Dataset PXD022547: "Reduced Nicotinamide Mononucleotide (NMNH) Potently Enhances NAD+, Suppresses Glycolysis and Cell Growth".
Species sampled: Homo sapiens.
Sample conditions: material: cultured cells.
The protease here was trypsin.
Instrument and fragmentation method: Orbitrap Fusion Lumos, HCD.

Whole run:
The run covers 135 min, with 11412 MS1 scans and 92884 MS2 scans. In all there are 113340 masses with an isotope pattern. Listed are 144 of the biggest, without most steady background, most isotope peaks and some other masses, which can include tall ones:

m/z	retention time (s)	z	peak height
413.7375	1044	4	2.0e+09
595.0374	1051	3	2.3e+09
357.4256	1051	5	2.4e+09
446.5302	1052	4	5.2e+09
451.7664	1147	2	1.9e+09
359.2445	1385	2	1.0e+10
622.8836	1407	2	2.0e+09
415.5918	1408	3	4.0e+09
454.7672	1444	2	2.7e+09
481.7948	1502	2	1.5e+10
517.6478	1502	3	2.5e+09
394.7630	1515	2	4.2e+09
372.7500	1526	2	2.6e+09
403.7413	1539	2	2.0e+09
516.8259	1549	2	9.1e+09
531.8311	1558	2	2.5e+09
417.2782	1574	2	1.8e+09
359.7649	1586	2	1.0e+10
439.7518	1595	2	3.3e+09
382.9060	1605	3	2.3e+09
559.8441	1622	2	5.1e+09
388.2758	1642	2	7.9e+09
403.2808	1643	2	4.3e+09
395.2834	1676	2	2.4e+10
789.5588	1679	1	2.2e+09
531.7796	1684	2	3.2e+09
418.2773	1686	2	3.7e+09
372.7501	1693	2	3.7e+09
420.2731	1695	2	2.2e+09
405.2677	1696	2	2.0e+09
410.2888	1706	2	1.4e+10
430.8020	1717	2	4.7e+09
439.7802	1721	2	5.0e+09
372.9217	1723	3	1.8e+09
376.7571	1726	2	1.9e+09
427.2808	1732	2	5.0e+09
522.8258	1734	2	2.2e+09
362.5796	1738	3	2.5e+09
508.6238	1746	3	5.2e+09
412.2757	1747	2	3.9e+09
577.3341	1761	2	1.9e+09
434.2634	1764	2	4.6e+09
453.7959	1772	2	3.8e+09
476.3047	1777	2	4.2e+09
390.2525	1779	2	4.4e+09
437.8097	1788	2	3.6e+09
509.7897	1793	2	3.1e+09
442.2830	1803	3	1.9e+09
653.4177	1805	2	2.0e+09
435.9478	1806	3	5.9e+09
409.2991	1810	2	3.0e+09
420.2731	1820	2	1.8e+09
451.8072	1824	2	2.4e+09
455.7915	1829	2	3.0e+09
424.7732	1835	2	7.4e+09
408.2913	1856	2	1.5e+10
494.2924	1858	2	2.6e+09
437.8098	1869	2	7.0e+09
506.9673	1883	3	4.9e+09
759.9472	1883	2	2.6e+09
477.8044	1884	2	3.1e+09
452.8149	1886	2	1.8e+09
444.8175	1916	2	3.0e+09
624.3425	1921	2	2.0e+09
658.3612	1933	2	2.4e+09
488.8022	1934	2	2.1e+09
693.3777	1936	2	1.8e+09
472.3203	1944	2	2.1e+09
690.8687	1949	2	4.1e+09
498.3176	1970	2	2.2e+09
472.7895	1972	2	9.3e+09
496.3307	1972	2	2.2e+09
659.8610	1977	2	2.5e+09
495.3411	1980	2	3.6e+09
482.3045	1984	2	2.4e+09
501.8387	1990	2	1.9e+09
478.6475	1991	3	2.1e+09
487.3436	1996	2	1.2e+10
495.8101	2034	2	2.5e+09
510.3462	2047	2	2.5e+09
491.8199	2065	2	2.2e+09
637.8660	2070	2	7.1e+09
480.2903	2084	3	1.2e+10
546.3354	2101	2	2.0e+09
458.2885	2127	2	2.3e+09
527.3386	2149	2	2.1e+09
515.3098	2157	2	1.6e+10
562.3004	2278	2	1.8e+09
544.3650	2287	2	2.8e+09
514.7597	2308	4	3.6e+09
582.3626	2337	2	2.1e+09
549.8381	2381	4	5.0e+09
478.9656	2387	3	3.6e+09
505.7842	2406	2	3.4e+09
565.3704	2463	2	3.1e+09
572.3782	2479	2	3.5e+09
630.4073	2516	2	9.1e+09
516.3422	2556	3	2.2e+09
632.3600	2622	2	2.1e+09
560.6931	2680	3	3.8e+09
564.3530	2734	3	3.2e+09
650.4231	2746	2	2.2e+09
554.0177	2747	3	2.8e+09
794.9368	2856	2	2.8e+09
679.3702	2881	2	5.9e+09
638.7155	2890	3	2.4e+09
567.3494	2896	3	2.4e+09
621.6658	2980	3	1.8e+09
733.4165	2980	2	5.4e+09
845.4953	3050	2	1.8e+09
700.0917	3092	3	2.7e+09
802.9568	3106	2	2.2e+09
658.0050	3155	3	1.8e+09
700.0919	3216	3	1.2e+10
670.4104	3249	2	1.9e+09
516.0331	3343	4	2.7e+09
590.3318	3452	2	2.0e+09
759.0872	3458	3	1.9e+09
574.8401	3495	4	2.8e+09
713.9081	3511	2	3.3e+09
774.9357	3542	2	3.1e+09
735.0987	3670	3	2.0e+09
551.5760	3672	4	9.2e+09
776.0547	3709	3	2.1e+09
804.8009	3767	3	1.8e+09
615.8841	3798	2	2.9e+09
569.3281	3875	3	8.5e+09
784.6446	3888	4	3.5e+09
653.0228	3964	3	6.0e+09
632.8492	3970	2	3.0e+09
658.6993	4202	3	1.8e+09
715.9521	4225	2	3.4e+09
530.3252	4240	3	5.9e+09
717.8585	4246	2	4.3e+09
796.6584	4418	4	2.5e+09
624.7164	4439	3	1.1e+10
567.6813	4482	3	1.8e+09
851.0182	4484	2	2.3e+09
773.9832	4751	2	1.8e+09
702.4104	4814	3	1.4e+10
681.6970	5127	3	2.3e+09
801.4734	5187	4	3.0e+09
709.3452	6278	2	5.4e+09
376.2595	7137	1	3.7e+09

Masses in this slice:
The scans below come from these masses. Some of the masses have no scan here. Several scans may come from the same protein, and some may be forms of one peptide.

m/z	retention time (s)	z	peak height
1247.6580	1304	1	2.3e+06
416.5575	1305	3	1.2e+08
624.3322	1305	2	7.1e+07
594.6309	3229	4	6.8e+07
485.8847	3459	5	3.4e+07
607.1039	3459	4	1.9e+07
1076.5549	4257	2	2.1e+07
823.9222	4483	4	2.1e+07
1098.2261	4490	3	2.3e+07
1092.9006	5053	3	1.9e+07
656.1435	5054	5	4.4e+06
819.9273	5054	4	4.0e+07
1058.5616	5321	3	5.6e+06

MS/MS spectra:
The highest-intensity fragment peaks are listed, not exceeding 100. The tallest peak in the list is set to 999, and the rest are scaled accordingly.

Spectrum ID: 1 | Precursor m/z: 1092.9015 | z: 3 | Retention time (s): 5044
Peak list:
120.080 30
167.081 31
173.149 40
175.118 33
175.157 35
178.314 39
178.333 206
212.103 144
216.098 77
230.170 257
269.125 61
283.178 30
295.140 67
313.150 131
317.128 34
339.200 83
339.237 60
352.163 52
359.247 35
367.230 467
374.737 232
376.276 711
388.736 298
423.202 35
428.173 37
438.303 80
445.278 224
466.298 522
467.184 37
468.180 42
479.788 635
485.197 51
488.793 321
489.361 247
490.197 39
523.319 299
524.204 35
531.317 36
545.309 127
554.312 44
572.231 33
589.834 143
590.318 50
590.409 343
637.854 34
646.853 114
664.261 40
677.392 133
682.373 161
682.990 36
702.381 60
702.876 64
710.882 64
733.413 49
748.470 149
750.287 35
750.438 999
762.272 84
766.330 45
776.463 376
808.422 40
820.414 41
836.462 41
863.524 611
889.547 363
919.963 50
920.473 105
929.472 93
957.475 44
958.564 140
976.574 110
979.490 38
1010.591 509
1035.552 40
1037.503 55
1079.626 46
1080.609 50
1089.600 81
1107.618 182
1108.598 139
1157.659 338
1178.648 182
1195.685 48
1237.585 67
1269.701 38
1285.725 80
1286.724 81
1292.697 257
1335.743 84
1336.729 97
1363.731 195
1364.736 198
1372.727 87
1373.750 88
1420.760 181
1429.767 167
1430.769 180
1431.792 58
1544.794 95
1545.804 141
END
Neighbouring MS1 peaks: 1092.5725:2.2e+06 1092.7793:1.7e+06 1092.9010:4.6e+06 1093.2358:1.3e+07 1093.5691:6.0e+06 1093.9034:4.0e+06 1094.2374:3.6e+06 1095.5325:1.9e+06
Best hit: [TMT6plex]-HVGPGVLSMANAGPNTN[Deamidated]GSQFFIC[Carbamidomethyl]TIK[TMT6plex]
P(correct): 95%
Explained peaks:
- imm. F, 120.080
- internal PN, 212.103
- internal NT, 216.098
- cleaved tag, 230.170
- internal GPN, 269.125
- internal PNT-18, 295.140
- internal PNT, 313.150
- internal MAN, 317.128
- b5^2, 339.200
- a1, 339.237
- y1-17, 359.247
- b1, 367.230
- y1, 376.276
- b6^2, 388.736
- internal QFF, 423.202
- a2, 438.303
- b7^2, 445.278
- b2, 466.298
- b8-18^2, 479.788
- internal PNTN[Deamidated]G, 485.197
- b8^2, 488.793
- y2, 489.361
- b3, 523.319
- b9-18^2, 545.309
- b9^2, 554.312
- internal PNTN[Deamidated]GS, 572.231
- b10^2, 589.834
- y3, 590.409
- b11-18^2, 637.854
- b11^2, 646.853
- b5, 677.392
- b12^2, 682.373
- b13^2, 710.882
- y4-17, 733.413
- a6, 748.470
- y4, 750.438
- b6, 776.463
- y5, 863.524
- b7, 889.547
- y14-18^2, 919.963
- y15^2, 957.475
- b8-18, 958.564
- b8, 976.574
- y6, 1010.591
- a9, 1079.626
- b9-18, 1089.600
- b9, 1107.618
- y7, 1157.659
- b10, 1178.648
- y8, 1285.725
- y8+i, 1286.724
- b11, 1292.697
- a12, 1335.743
- b12, 1363.731
- b12+i, 1364.736
- b13, 1420.760
- y10, 1429.767
- y10+i, 1430.769
- y11, 1544.794
- y11+i, 1545.804

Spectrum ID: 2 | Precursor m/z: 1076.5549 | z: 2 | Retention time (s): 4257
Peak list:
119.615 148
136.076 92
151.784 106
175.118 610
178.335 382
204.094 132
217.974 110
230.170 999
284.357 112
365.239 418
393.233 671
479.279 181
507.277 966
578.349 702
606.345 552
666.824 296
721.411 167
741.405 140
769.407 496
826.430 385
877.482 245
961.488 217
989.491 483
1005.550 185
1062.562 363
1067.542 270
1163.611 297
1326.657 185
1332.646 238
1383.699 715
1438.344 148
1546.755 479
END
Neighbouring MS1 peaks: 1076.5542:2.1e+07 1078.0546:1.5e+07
Best hit: [TMT6plex]-YNVYGYTGQGVFSNVVR
P(correct): 99%
Explained peaks:
- imm. Y, 136.076
- y1, 175.118
- cleaved tag, 230.170
- a1, 365.239
- b1, 393.233
- a2, 479.279
- b2, 507.277
- a3, 578.349
- b3, 606.345
- y6, 721.411
- b4, 769.407
- b5, 826.430
- y8, 877.482
- b6, 989.491
- y9, 1005.550
- y10, 1062.562
- p-18^2, 1067.542
- y11, 1163.611
- y12, 1326.657
- b10, 1332.646
- y13, 1383.699
- y14, 1546.755

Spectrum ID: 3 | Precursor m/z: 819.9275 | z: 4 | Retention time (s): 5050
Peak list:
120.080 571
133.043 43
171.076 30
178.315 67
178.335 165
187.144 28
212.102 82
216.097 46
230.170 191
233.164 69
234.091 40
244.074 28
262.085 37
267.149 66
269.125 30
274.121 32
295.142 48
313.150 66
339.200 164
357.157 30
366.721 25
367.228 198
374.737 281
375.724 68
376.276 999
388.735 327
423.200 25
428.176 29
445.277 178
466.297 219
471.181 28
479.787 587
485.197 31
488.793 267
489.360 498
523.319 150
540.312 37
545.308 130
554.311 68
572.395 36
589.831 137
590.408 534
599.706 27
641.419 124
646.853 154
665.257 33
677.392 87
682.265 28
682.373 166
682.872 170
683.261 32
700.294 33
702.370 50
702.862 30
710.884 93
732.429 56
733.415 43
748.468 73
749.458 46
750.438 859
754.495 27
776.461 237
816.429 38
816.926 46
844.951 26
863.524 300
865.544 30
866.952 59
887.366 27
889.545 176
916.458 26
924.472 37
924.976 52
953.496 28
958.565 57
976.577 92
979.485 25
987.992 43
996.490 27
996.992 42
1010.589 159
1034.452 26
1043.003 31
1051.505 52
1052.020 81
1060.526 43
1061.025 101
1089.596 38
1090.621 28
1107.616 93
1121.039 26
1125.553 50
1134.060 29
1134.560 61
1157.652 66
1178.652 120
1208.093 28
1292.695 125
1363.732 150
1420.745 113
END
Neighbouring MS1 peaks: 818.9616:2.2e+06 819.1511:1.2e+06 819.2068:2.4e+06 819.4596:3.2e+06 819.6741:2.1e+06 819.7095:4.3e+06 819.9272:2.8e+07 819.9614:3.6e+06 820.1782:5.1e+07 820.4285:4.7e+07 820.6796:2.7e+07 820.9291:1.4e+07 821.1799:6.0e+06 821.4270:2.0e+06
Same neutral mass as scan 1, in a different charge state and at about the same time. Shared peaks include that scan's b13^2, y1, y2, y3, y4, y5, y6 and y7.
Best hit: [TMT6plex]-HVGPGVLSMANAGPNTN[Deamidated]GSQFFIC[Carbamidomethyl]TIK[TMT6plex]
P(correct): 95%
Explained peaks:
- imm. F, 120.080
- imm. C(cam), 133.043
- internal PN, 212.102
- internal NT, 216.097
- cleaved tag, 230.170
- internal C[Carbamidomethyl]T-28, 234.091
- internal C[Carbamidomethyl]T-18, 244.074
- internal C[Carbamidomethyl]T, 262.085
- internal FF-28, 267.149
- internal GPN, 269.125
- internal IC[Carbamidomethyl], 274.121
- internal FF, 295.142
- internal PNT, 313.150
- b5^2, 339.200
- y4-18^2, 366.721
- b1, 367.228
- y4^2, 375.724
- y1, 376.276
- b6^2, 388.735
- internal QFF, 423.200
- internal PNTN[Deamidated], 428.176
- b7^2, 445.277
- b2, 466.297
- b8-18^2, 479.787
- internal PNTN[Deamidated]G, 485.197
- b8^2, 488.793
- y2, 489.360
- b3, 523.319
- b9-18^2, 545.308
- b9^2, 554.311
- y3-18, 572.395
- b10^2, 589.831
- y3, 590.408
- b11^2, 646.853
- b5, 677.392
- b12^2, 682.373
- b12^2+i, 682.872
- b13-17^2, 702.370
- b13^2, 710.884
- y4-18, 732.429
- y4-17, 733.415
- a6, 748.468
- y4, 750.438
- b6, 776.461
- b15^2, 816.429
- b15^2+i, 816.926
- y5, 863.524
- b16^2, 866.952
- b7, 889.545
- b17^2, 924.472
- b17^2+i, 924.976
- b8-18, 958.565
- b8, 976.577
- b19^2, 996.490
- b19^2+i, 996.992
- y6, 1010.589
- b20-17^2, 1052.020
- b20^2, 1060.526
- b20^2+i, 1061.025
- b9-18, 1089.596
- b9, 1107.616
- b21-17^2, 1125.553
- b21^2, 1134.060
- b21^2+i, 1134.560
- y7, 1157.652
- b10, 1178.652
- b11, 1292.695
- b12, 1363.732
- b13, 1420.745

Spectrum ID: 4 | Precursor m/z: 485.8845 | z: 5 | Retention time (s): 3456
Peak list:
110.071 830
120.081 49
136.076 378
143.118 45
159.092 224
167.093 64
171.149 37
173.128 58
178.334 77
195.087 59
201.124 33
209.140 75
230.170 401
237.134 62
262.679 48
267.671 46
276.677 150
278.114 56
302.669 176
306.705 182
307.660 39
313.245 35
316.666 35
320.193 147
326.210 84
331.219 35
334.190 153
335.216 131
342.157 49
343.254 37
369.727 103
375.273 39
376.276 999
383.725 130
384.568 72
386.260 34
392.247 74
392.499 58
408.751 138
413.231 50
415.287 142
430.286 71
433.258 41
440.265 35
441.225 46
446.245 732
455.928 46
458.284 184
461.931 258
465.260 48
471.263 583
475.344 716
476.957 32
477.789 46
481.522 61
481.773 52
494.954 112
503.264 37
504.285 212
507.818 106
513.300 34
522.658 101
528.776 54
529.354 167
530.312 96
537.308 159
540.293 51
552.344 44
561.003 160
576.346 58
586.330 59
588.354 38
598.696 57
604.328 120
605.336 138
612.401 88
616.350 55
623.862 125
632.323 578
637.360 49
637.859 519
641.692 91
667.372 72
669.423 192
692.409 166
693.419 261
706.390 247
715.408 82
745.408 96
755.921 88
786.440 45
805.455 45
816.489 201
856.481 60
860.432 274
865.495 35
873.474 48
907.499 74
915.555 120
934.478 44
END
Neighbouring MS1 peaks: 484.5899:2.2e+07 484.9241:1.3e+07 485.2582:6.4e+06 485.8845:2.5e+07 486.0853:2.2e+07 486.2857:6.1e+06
Best hit: [TMT6plex]-TDWLDGK[TMT6plex]HVVFGHVK[TMT6plex]
P(correct): 99%
Explained peaks:
- imm. H, 110.071
- imm. F, 120.081
- imm. W, 159.092
- internal GH-28, 167.093
- internal GH, 195.087
- internal HV-28, 209.140
- cleaved tag, 230.170
- internal HV, 237.134
- y3^2, 306.705
- b1, 331.219
- y4^2, 335.216
- internal FGH, 342.157
- y1, 376.276
- y8^3, 384.568
- y5^2, 408.751
- internal GK[TMT6plex], 415.287
- internal VFGH, 441.225
- b2, 446.245
- y6^2, 458.284
- b8^3, 471.263
- y2, 475.344
- b9^3, 504.285
- y7^2, 507.818
- y10^3, 522.658
- internal DGK[TMT6plex], 530.312
- b10^3, 537.308
- internal GK[TMT6plex]H, 552.344
- y11^3, 561.003
- y8^2, 576.346
- b11^3, 586.330
- y12^3, 598.696
- a3, 604.328
- b12^3, 605.336
- y3, 612.401
- b3, 632.323
- b7^2, 637.859
- internal DGK[TMT6plex]H, 667.372
- y4, 669.423
- b8^2, 706.390
- b4, 745.408
- b9^2, 755.921
- b10^2, 805.455
- y5, 816.489
- b5, 860.432
- b12^2, 907.499
- y6, 915.555

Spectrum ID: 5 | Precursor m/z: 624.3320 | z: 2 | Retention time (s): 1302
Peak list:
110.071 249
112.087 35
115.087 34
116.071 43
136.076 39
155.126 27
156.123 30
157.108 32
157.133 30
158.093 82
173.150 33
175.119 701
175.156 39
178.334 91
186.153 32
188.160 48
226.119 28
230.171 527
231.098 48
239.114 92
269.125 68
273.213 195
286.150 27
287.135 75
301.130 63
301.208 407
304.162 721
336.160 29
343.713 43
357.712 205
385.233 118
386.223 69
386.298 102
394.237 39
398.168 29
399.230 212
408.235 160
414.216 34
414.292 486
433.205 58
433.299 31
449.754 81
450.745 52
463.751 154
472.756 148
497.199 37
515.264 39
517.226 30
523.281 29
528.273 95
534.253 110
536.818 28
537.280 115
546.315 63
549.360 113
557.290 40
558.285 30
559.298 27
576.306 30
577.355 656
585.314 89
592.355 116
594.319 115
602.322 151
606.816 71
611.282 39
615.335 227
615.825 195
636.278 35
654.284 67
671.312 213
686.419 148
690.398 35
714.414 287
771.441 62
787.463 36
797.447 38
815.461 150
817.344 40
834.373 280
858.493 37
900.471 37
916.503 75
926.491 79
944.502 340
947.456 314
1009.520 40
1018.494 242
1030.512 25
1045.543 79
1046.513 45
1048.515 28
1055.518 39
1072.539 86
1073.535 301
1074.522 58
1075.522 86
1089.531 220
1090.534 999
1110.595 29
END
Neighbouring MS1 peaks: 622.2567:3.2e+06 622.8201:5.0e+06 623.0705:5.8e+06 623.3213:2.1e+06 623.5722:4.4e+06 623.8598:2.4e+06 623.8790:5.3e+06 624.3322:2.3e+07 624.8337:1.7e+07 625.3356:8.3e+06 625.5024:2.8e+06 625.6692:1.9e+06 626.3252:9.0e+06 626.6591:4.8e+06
Best hit: [TMT6plex]-ALYHTEER
P(correct): 99%
Explained peaks:
- imm. H, 110.071
- imm. R-17, 112.087
- imm. Y, 136.076
- y1-18, 157.108
- y1-17, 158.093
- y1, 175.119
- cleaved tag, 230.171
- internal TE, 231.098
- internal HT, 239.114
- a1, 273.213
- y2-18, 286.150
- y2-17, 287.135
- internal YH, 301.130
- b1, 301.208
- y2, 304.162
- y5^2, 336.160
- b4^2, 357.712
- a2, 386.298
- b5-18^2, 399.230
- b5^2, 408.235
- internal LYH, 414.216
- b2, 414.292
- y3, 433.205
- b6-18^2, 463.751
- b6^2, 472.756
- internal HTEE, 497.199
- internal LYHT, 515.264
- y4-17, 517.226
- b7-18^2, 528.273
- y4, 534.253
- b7^2, 537.280
- a3, 549.360
- b3, 577.355
- p-18^2, 615.335
- p-17^2, 615.825
- y5-17, 654.284
- y5, 671.312
- a4, 686.419
- b4, 714.414
- a5, 787.463
- b5-18, 797.447
- b5, 815.461
- y6-17, 817.344
- y6, 834.373
- b6-18, 926.491
- b6, 944.502
- y7, 947.456

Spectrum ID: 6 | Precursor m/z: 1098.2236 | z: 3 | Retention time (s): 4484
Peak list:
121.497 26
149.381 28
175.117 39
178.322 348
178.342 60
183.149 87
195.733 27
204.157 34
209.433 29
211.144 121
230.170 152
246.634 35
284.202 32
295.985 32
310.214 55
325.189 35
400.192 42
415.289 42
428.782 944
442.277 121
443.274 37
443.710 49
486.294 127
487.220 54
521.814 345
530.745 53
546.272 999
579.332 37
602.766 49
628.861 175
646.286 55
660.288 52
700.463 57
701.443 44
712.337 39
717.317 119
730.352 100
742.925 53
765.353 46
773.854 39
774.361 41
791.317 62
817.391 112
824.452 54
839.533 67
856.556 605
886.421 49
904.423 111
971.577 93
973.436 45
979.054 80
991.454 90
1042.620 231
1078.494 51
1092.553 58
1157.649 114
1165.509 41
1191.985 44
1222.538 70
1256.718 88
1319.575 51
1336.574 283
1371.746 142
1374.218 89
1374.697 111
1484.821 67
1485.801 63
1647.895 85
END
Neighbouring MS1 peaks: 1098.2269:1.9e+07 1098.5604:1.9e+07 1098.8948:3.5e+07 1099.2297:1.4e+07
Best hit: [TMT6plex]-GSGDPSSSSSSGNPLVYLDVDAN[Deamidated]GK[TMT6plex]PLGR
P(correct): 99%
Explained peaks:
- y1, 175.117
- internal PL-28, 183.149
- internal PL, 211.144
- cleaved tag, 230.170
- internal PLV, 310.214
- internal NPL, 325.189
- internal GK[TMT6plex], 415.289
- y6^2, 428.782
- y4, 442.277
- y7^2, 486.294
- y8^2, 521.814
- b4, 546.272
- y9^2, 579.332
- y10^2, 628.861
- b6-18, 712.337
- b6, 730.352
- y12^2, 742.925
- b7, 817.391
- y13^2, 824.452
- y6-17, 839.533
- y6, 856.556
- b8-18, 886.421
- b8, 904.423
- y7, 971.577
- b9-18, 973.436
- y16^2, 979.054
- b9, 991.454
- y8, 1042.620
- b10, 1078.494
- p-17^3, 1092.553
- y9, 1157.649
- b11, 1165.509
- b12, 1222.538
- y10, 1256.718
- b13, 1336.574
- y11, 1371.746
- y25^2, 1374.218
- y12, 1484.821
- y13, 1647.895

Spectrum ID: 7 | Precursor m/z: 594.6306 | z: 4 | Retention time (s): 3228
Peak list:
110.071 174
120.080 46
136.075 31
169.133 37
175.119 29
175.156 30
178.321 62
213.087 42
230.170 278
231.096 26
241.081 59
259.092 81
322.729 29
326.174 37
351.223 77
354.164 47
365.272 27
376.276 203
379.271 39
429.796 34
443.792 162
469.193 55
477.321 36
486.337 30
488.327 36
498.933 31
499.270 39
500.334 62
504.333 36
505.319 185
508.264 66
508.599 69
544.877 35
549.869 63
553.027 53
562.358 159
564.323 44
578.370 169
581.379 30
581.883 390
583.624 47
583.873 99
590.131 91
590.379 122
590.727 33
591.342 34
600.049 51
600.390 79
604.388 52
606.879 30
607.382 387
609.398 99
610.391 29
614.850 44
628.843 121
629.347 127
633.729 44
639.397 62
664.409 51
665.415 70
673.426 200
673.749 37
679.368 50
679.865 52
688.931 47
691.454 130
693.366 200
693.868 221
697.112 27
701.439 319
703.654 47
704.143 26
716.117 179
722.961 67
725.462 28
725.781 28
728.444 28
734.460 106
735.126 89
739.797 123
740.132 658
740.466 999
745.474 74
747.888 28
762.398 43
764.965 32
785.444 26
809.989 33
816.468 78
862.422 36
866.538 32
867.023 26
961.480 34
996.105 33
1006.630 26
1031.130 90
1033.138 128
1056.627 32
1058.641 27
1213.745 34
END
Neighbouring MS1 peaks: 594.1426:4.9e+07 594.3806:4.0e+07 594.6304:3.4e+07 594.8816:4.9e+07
Best hit: [TMT6plex]-GK[TMT6plex]LELVDNK[TMT6plex]ITTK[TMT6plex]
P(correct): 99%
Explained peaks:
- cleaved tag, 230.170
- b2^2, 322.729
- y1, 376.276
- b3^2, 379.271
- b4^2, 443.792
- y2, 477.321
- b5^2, 500.334
- b6^2, 549.869
- b9^3, 562.358
- y3, 578.370
- y6^2, 581.883
- p-18^4, 590.131
- p-17^4, 590.379
- b10^3, 600.049
- internal K[TMT6plex]LE, 600.390
- b7^2, 607.382
- b11^3, 633.729
- y7^2, 639.397
- b8^2, 664.409
- y8^2, 688.931
- y4, 691.454
- y12^3, 697.112
- y9^2, 745.474
- y10^2, 809.989
- y11^2, 866.538
- b7, 1213.745

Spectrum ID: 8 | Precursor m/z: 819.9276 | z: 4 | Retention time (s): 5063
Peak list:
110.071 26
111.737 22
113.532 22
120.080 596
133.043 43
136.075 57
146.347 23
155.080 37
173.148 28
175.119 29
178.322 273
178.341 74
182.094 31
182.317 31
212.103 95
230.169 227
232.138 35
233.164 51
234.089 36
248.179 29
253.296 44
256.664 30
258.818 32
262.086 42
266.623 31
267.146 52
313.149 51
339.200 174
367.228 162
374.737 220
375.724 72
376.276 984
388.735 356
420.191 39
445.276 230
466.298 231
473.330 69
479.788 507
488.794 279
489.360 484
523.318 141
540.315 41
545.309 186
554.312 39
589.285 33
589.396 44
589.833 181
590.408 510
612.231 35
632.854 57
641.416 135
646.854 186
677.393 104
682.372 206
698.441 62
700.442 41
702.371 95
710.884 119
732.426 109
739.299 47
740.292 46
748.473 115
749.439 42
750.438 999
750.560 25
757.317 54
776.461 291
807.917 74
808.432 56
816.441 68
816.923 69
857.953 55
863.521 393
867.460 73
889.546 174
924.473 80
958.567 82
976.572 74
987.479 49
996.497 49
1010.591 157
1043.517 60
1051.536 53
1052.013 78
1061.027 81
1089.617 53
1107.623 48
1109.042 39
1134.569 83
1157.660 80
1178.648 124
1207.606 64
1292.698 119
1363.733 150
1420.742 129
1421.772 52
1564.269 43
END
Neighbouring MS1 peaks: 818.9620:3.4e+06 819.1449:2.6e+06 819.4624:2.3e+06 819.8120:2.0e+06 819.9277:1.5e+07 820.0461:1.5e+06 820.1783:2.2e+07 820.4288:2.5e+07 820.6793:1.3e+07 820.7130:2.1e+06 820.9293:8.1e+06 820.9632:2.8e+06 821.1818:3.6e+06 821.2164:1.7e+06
Same precursor as scan 3 and at about the same time. A modification may sit on another residue here, which would move the fragments between the two sites. Recurring here: scan 3's y1, y2, y3, y4, y4^2, y5, y6 and y7.
Best hit: [TMT6plex]-HVGPGVLSMANAGPN[Deamidated]TNGSQFFIC[Carbamidomethyl]TIK[TMT6plex]
P(correct): 60%
Next best: [TMT6plex]-HVGPGVLSMANAGPNTN[Deamidated]GSQFFIC[Carbamidomethyl]TIK[TMT6plex] (prob. 40%)
Explained peaks (first sequence):
- imm. H, 110.071
- imm. F, 120.080
- imm. C(cam), 133.043
- internal GP, 155.080
- internal GPG, 212.103
- cleaved tag, 230.169
- internal C[Carbamidomethyl]T-28, 234.089
- internal C[Carbamidomethyl]T, 262.086
- b5^2, 339.200
- b1, 367.228
- y4^2, 375.724
- y1, 376.276
- b6^2, 388.735
- internal GSQF, 420.191
- b7^2, 445.276
- b2, 466.298
- b8-18^2, 479.788
- b8^2, 488.794
- y2, 489.360
- b3, 523.318
- b9-18^2, 545.309
- b9^2, 554.312
- b10^2, 589.833
- y3, 590.408
- b11^2, 646.854
- b5, 677.393
- b12^2, 682.372
- b13-17^2, 702.371
- b13^2, 710.884
- y4-18, 732.426
- y4, 750.438
- b6, 776.461
- b15-18^2, 807.917
- b15^2, 816.923
- y5, 863.521
- b7, 889.546
- b17^2, 924.473
- b8-18, 958.567
- b8, 976.572
- b19-18^2, 987.479
- b19^2, 996.497
- y6, 1010.591
- b20-17^2, 1052.013
- b9-18, 1089.617
- b9, 1107.623
- y7, 1157.660
- b10, 1178.648
- b22^2, 1207.606
- b11, 1292.698
- b12, 1363.733
- b13, 1420.742

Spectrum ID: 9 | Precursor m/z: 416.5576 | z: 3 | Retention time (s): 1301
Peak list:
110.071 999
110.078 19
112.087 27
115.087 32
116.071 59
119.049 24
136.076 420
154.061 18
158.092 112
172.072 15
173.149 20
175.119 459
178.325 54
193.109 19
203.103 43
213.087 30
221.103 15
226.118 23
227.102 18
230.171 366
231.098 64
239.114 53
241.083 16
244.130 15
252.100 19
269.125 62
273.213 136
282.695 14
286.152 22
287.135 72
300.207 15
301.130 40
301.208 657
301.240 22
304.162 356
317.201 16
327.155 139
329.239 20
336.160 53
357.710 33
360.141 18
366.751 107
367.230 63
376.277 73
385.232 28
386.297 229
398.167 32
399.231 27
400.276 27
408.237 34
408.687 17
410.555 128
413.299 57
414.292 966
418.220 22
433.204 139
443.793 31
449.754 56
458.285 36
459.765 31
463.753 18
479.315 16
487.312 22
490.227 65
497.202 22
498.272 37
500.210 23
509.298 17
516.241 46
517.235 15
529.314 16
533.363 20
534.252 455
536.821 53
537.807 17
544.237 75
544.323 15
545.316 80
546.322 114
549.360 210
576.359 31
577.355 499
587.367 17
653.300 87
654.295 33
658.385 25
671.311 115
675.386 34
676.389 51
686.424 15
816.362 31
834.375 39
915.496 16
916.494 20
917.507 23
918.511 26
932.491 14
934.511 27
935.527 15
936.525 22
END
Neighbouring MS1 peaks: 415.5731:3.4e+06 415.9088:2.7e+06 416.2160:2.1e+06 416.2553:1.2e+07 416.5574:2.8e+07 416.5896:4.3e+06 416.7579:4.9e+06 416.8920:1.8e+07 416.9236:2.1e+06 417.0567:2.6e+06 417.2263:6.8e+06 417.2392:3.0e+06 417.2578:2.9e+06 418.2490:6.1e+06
Same neutral mass as scan 5, at another charge and at about the same time. The peaks in common include scan 5's b5^2, y1, y2, y3, y4, y5, y5^2 and y6.
Best hit: [TMT6plex]-ALYHTEER
P(correct): 99%
Explained peaks:
- imm. H, 110.071
- imm. R-17, 112.087
- imm. Y, 136.076
- y1-17, 158.092
- y1, 175.119
- internal TE-28, 203.103
- internal TE-18, 213.087
- internal HT-18, 221.103
- cleaved tag, 230.171
- internal TE, 231.098
- internal HT, 239.114
- a1, 273.213
- y2-18, 286.152
- y2-17, 287.135
- internal YH, 301.130
- b1, 301.208
- y2, 304.162
- y5-18^2, 327.155
- y5^2, 336.160
- b4^2, 357.710
- internal TEE, 360.141
- a2, 386.297
- b5-18^2, 399.231
- b5^2, 408.237
- y6-18^2, 408.687
- p-18^3, 410.555
- b2, 414.292
- y3, 433.204
- b6-18^2, 463.753
- internal HTEE, 497.202
- y4-18, 516.241
- y4, 534.252
- a3, 549.360
- b3, 577.355
- y5-18, 653.300
- y5, 671.311
- y6-18, 816.362
- y6, 834.375

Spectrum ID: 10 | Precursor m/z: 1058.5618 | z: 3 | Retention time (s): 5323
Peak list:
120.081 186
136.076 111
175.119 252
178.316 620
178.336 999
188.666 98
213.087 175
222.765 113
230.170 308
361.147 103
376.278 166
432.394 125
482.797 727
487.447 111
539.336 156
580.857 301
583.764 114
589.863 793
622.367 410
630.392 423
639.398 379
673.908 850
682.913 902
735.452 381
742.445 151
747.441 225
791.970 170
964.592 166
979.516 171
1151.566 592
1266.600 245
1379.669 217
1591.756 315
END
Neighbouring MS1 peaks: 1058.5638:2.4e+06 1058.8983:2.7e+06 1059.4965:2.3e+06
Best hit: [TMT6plex]-K[TMT6plex]YVDLTVSFAPDIDGDEDLPGPPVR
P(correct): 99%
Explained peaks:
- imm. F, 120.081
- imm. Y, 136.076
- y1, 175.119
- internal PD, 213.087
- cleaved tag, 230.170
- b4^2, 482.797
- b5^2, 539.336
- b6-18^2, 580.857
- b6^2, 589.863
- y6, 622.367
- b7-18^2, 630.392
- b7^2, 639.398
- b8-18^2, 673.908
- b8^2, 682.913
- y7, 735.452
- b9-18^2, 747.441
- b10^2, 791.970
- b4, 964.592
- y9, 979.516
- y11, 1151.566
- y12, 1266.600
- y13, 1379.669
- y15, 1591.756

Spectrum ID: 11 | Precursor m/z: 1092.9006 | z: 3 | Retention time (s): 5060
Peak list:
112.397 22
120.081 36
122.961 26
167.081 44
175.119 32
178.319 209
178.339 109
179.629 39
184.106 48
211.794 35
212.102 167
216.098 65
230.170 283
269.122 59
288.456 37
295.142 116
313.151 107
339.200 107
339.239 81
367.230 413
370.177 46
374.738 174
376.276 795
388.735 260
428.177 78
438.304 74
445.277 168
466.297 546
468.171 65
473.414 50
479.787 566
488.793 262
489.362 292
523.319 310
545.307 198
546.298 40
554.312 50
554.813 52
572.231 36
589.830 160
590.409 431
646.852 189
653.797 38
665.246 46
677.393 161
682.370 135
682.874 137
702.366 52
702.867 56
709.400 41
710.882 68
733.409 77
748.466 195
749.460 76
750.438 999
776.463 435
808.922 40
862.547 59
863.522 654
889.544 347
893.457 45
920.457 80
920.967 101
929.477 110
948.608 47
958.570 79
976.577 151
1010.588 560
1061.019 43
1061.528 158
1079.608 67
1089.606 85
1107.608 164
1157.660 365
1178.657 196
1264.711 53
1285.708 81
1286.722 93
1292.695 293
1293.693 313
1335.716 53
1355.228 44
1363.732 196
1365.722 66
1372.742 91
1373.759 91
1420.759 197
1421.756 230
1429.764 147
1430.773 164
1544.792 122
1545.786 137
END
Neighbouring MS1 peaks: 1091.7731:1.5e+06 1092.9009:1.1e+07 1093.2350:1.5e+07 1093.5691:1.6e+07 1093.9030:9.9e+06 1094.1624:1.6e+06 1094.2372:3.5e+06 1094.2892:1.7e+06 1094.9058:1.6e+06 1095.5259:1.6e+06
Same neutral mass as scan 3, at another charge and at about the same time. Shared peaks include that scan's b13^2, y1, y2, y3, y4, y5, y6 and y7.
Best hit: [TMT6plex]-HVGPGVLSMANAGPNTN[Deamidated]GSQFFIC[Carbamidomethyl]TIK[TMT6plex]
P(correct): 98%
Explained peaks:
- imm. F, 120.081
- internal PN-28, 184.106
- internal PN, 212.102
- internal NT, 216.098
- cleaved tag, 230.170
- internal GPN, 269.122
- internal FF, 295.142
- internal PNT, 313.151
- b5^2, 339.200
- a1, 339.239
- b1, 367.230
- y1, 376.276
- b6^2, 388.735
- internal PNTN[Deamidated], 428.177
- a2, 438.304
- b7^2, 445.277
- b2, 466.297
- b8-18^2, 479.787
- b8^2, 488.793
- y2, 489.362
- b3, 523.319
- b9-18^2, 545.307
- b9^2, 554.312
- b9^2+i, 554.813
- internal PNTN[Deamidated]GS, 572.231
- b10^2, 589.830
- y3, 590.409
- b11^2, 646.852
- b5, 677.393
- b12^2, 682.370
- b12^2+i, 682.874
- b13-17^2, 702.366
- b13-17^2+i, 702.867
- b13^2, 710.882
- y4-17, 733.409
- a6, 748.466
- y4, 750.438
- b6, 776.463
- y5, 863.522
- b7, 889.544
- y14-17^2, 920.457
- y14-17^2+i, 920.967
- b8-18, 958.570
- b8, 976.577
- y6, 1010.588
- b9-18, 1089.606
- b9, 1107.608
- y7, 1157.660
- b10, 1178.657
- a11, 1264.711
- y8, 1285.708
- y8+i, 1286.722
- b11, 1292.695
- b11+i, 1293.693
- b12, 1363.732
- y9, 1372.742
- b13, 1420.759
- b13+i, 1421.756
- y10, 1429.764
- y10+i, 1430.773
- y11, 1544.792
- y11+i, 1545.786

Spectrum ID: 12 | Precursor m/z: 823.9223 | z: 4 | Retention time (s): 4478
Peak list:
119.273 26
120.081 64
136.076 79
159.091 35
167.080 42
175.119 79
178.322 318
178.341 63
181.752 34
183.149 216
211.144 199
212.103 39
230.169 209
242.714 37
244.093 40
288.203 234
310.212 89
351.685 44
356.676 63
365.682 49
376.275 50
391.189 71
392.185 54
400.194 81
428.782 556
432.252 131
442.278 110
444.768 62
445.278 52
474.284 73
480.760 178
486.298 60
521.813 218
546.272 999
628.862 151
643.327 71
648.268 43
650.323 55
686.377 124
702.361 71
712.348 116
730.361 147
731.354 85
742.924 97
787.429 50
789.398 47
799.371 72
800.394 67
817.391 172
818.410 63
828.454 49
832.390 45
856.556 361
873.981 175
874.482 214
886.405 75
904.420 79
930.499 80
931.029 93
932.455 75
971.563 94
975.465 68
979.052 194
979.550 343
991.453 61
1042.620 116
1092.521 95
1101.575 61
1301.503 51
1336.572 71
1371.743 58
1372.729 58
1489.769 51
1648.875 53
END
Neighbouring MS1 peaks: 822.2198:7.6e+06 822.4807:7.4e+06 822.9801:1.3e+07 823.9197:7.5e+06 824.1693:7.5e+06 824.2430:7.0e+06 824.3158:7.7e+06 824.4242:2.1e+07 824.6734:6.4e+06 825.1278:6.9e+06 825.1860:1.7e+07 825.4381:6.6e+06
Same neutral mass as scan 6, in a different charge state and at about the same time. Shared peaks include that scan's y6^2, y7^2, y8, y8^2, y10^2, y11, y12^2 and y16^2.
Best hit: [TMT6plex]-GSGDPSSSSSSGNPLVYLDVDAN[Deamidated]GK[TMT6plex]PLGR
P(correct): 99%
Explained peaks:
- imm. Y, 136.076
- y1, 175.119
- internal PL-28, 183.149
- internal PL, 211.144
- internal NP, 212.103
- cleaved tag, 230.169
- internal AN[Deamidated]G, 244.093
- internal PLV, 310.212
- internal YLD, 392.185
- y6^2, 428.782
- y4, 442.278
- y7^2, 486.298
- y8^2, 521.813
- b4, 546.272
- y10^2, 628.862
- b5, 643.327
- y11^2, 686.377
- a6, 702.361
- b6-18, 712.348
- b6, 730.361
- y12^2, 742.924
- a7, 789.398
- b7-18, 799.371
- b7, 817.391
- y6, 856.556
- y14^2, 873.981
- y14^2+i, 874.482
- b8-18, 886.405
- b8, 904.420
- y16^2, 979.052
- y16^2+i, 979.550
- b9, 991.453
- y8, 1042.620
- b13, 1336.572
- y11, 1371.743

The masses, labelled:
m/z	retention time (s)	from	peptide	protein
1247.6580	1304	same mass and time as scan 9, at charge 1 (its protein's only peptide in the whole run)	[TMT6plex]-ALYHTEER	PPA2 (rests on one peptide)
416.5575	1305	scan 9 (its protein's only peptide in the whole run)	[TMT6plex]-ALYHTEER	PPA2 (rests on one peptide)
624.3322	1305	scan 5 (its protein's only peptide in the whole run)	[TMT6plex]-ALYHTEER	PPA2 (rests on one peptide)
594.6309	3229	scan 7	[TMT6plex]-GK[TMT6plex]LELVDNK[TMT6plex]ITTK[TMT6plex]	PRP4K
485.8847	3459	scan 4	[TMT6plex]-TDWLDGK[TMT6plex]HVVFGHVK[TMT6plex]	PPIF
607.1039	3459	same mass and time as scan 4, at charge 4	[TMT6plex]-TDWLDGK[TMT6plex]HVVFGHVK[TMT6plex]	PPIF
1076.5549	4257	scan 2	[TMT6plex]-YNVYGYTGQGVFSNVVR	PRP4K
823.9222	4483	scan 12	[TMT6plex]-GSGDPSSSSSSGNPLVYLDVDAN[Deamidated]GK[TMT6plex]PLGR	PPIF
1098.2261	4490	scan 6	[TMT6plex]-GSGDPSSSSSSGNPLVYLDVDAN[Deamidated]GK[TMT6plex]PLGR	PPIF
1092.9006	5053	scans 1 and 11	[TMT6plex]-HVGPGVLSMANAGPNTN[Deamidated]GSQFFIC[Carbamidomethyl]TIK[TMT6plex]	PPIF
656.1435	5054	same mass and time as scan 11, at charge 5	[TMT6plex]-HVGPGVLSMANAGPNTN[Deamidated]GSQFFIC[Carbamidomethyl]TIK[TMT6plex]	PPIF
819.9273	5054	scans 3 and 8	[TMT6plex]-HVGPGVLSMANAGPNTN[Deamidated]GSQFFIC[Carbamidomethyl]TIK[TMT6plex]	PPIF
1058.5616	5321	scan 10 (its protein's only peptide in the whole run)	[TMT6plex]-K[TMT6plex]YVDLTVSFAPDIDGDEDLPGPPVR	UBA6 (rests on one peptide)

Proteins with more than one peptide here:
- Scans 1, 3, 4, 6, 8, 11 and 12: 3 peptides of Peptidyl-prolyl cis-trans isomerase F, mitochondrial (PPIF, P30405). These scans cover residues 33-61 and 134-175 of its 207 residues.
- Scans 2 and 7: 2 peptides of Serine/threonine-protein kinase PRP4 homolog (PRP4K, Q13523). These scans cover residues 169-181 and 687-703 of its 1007 residues.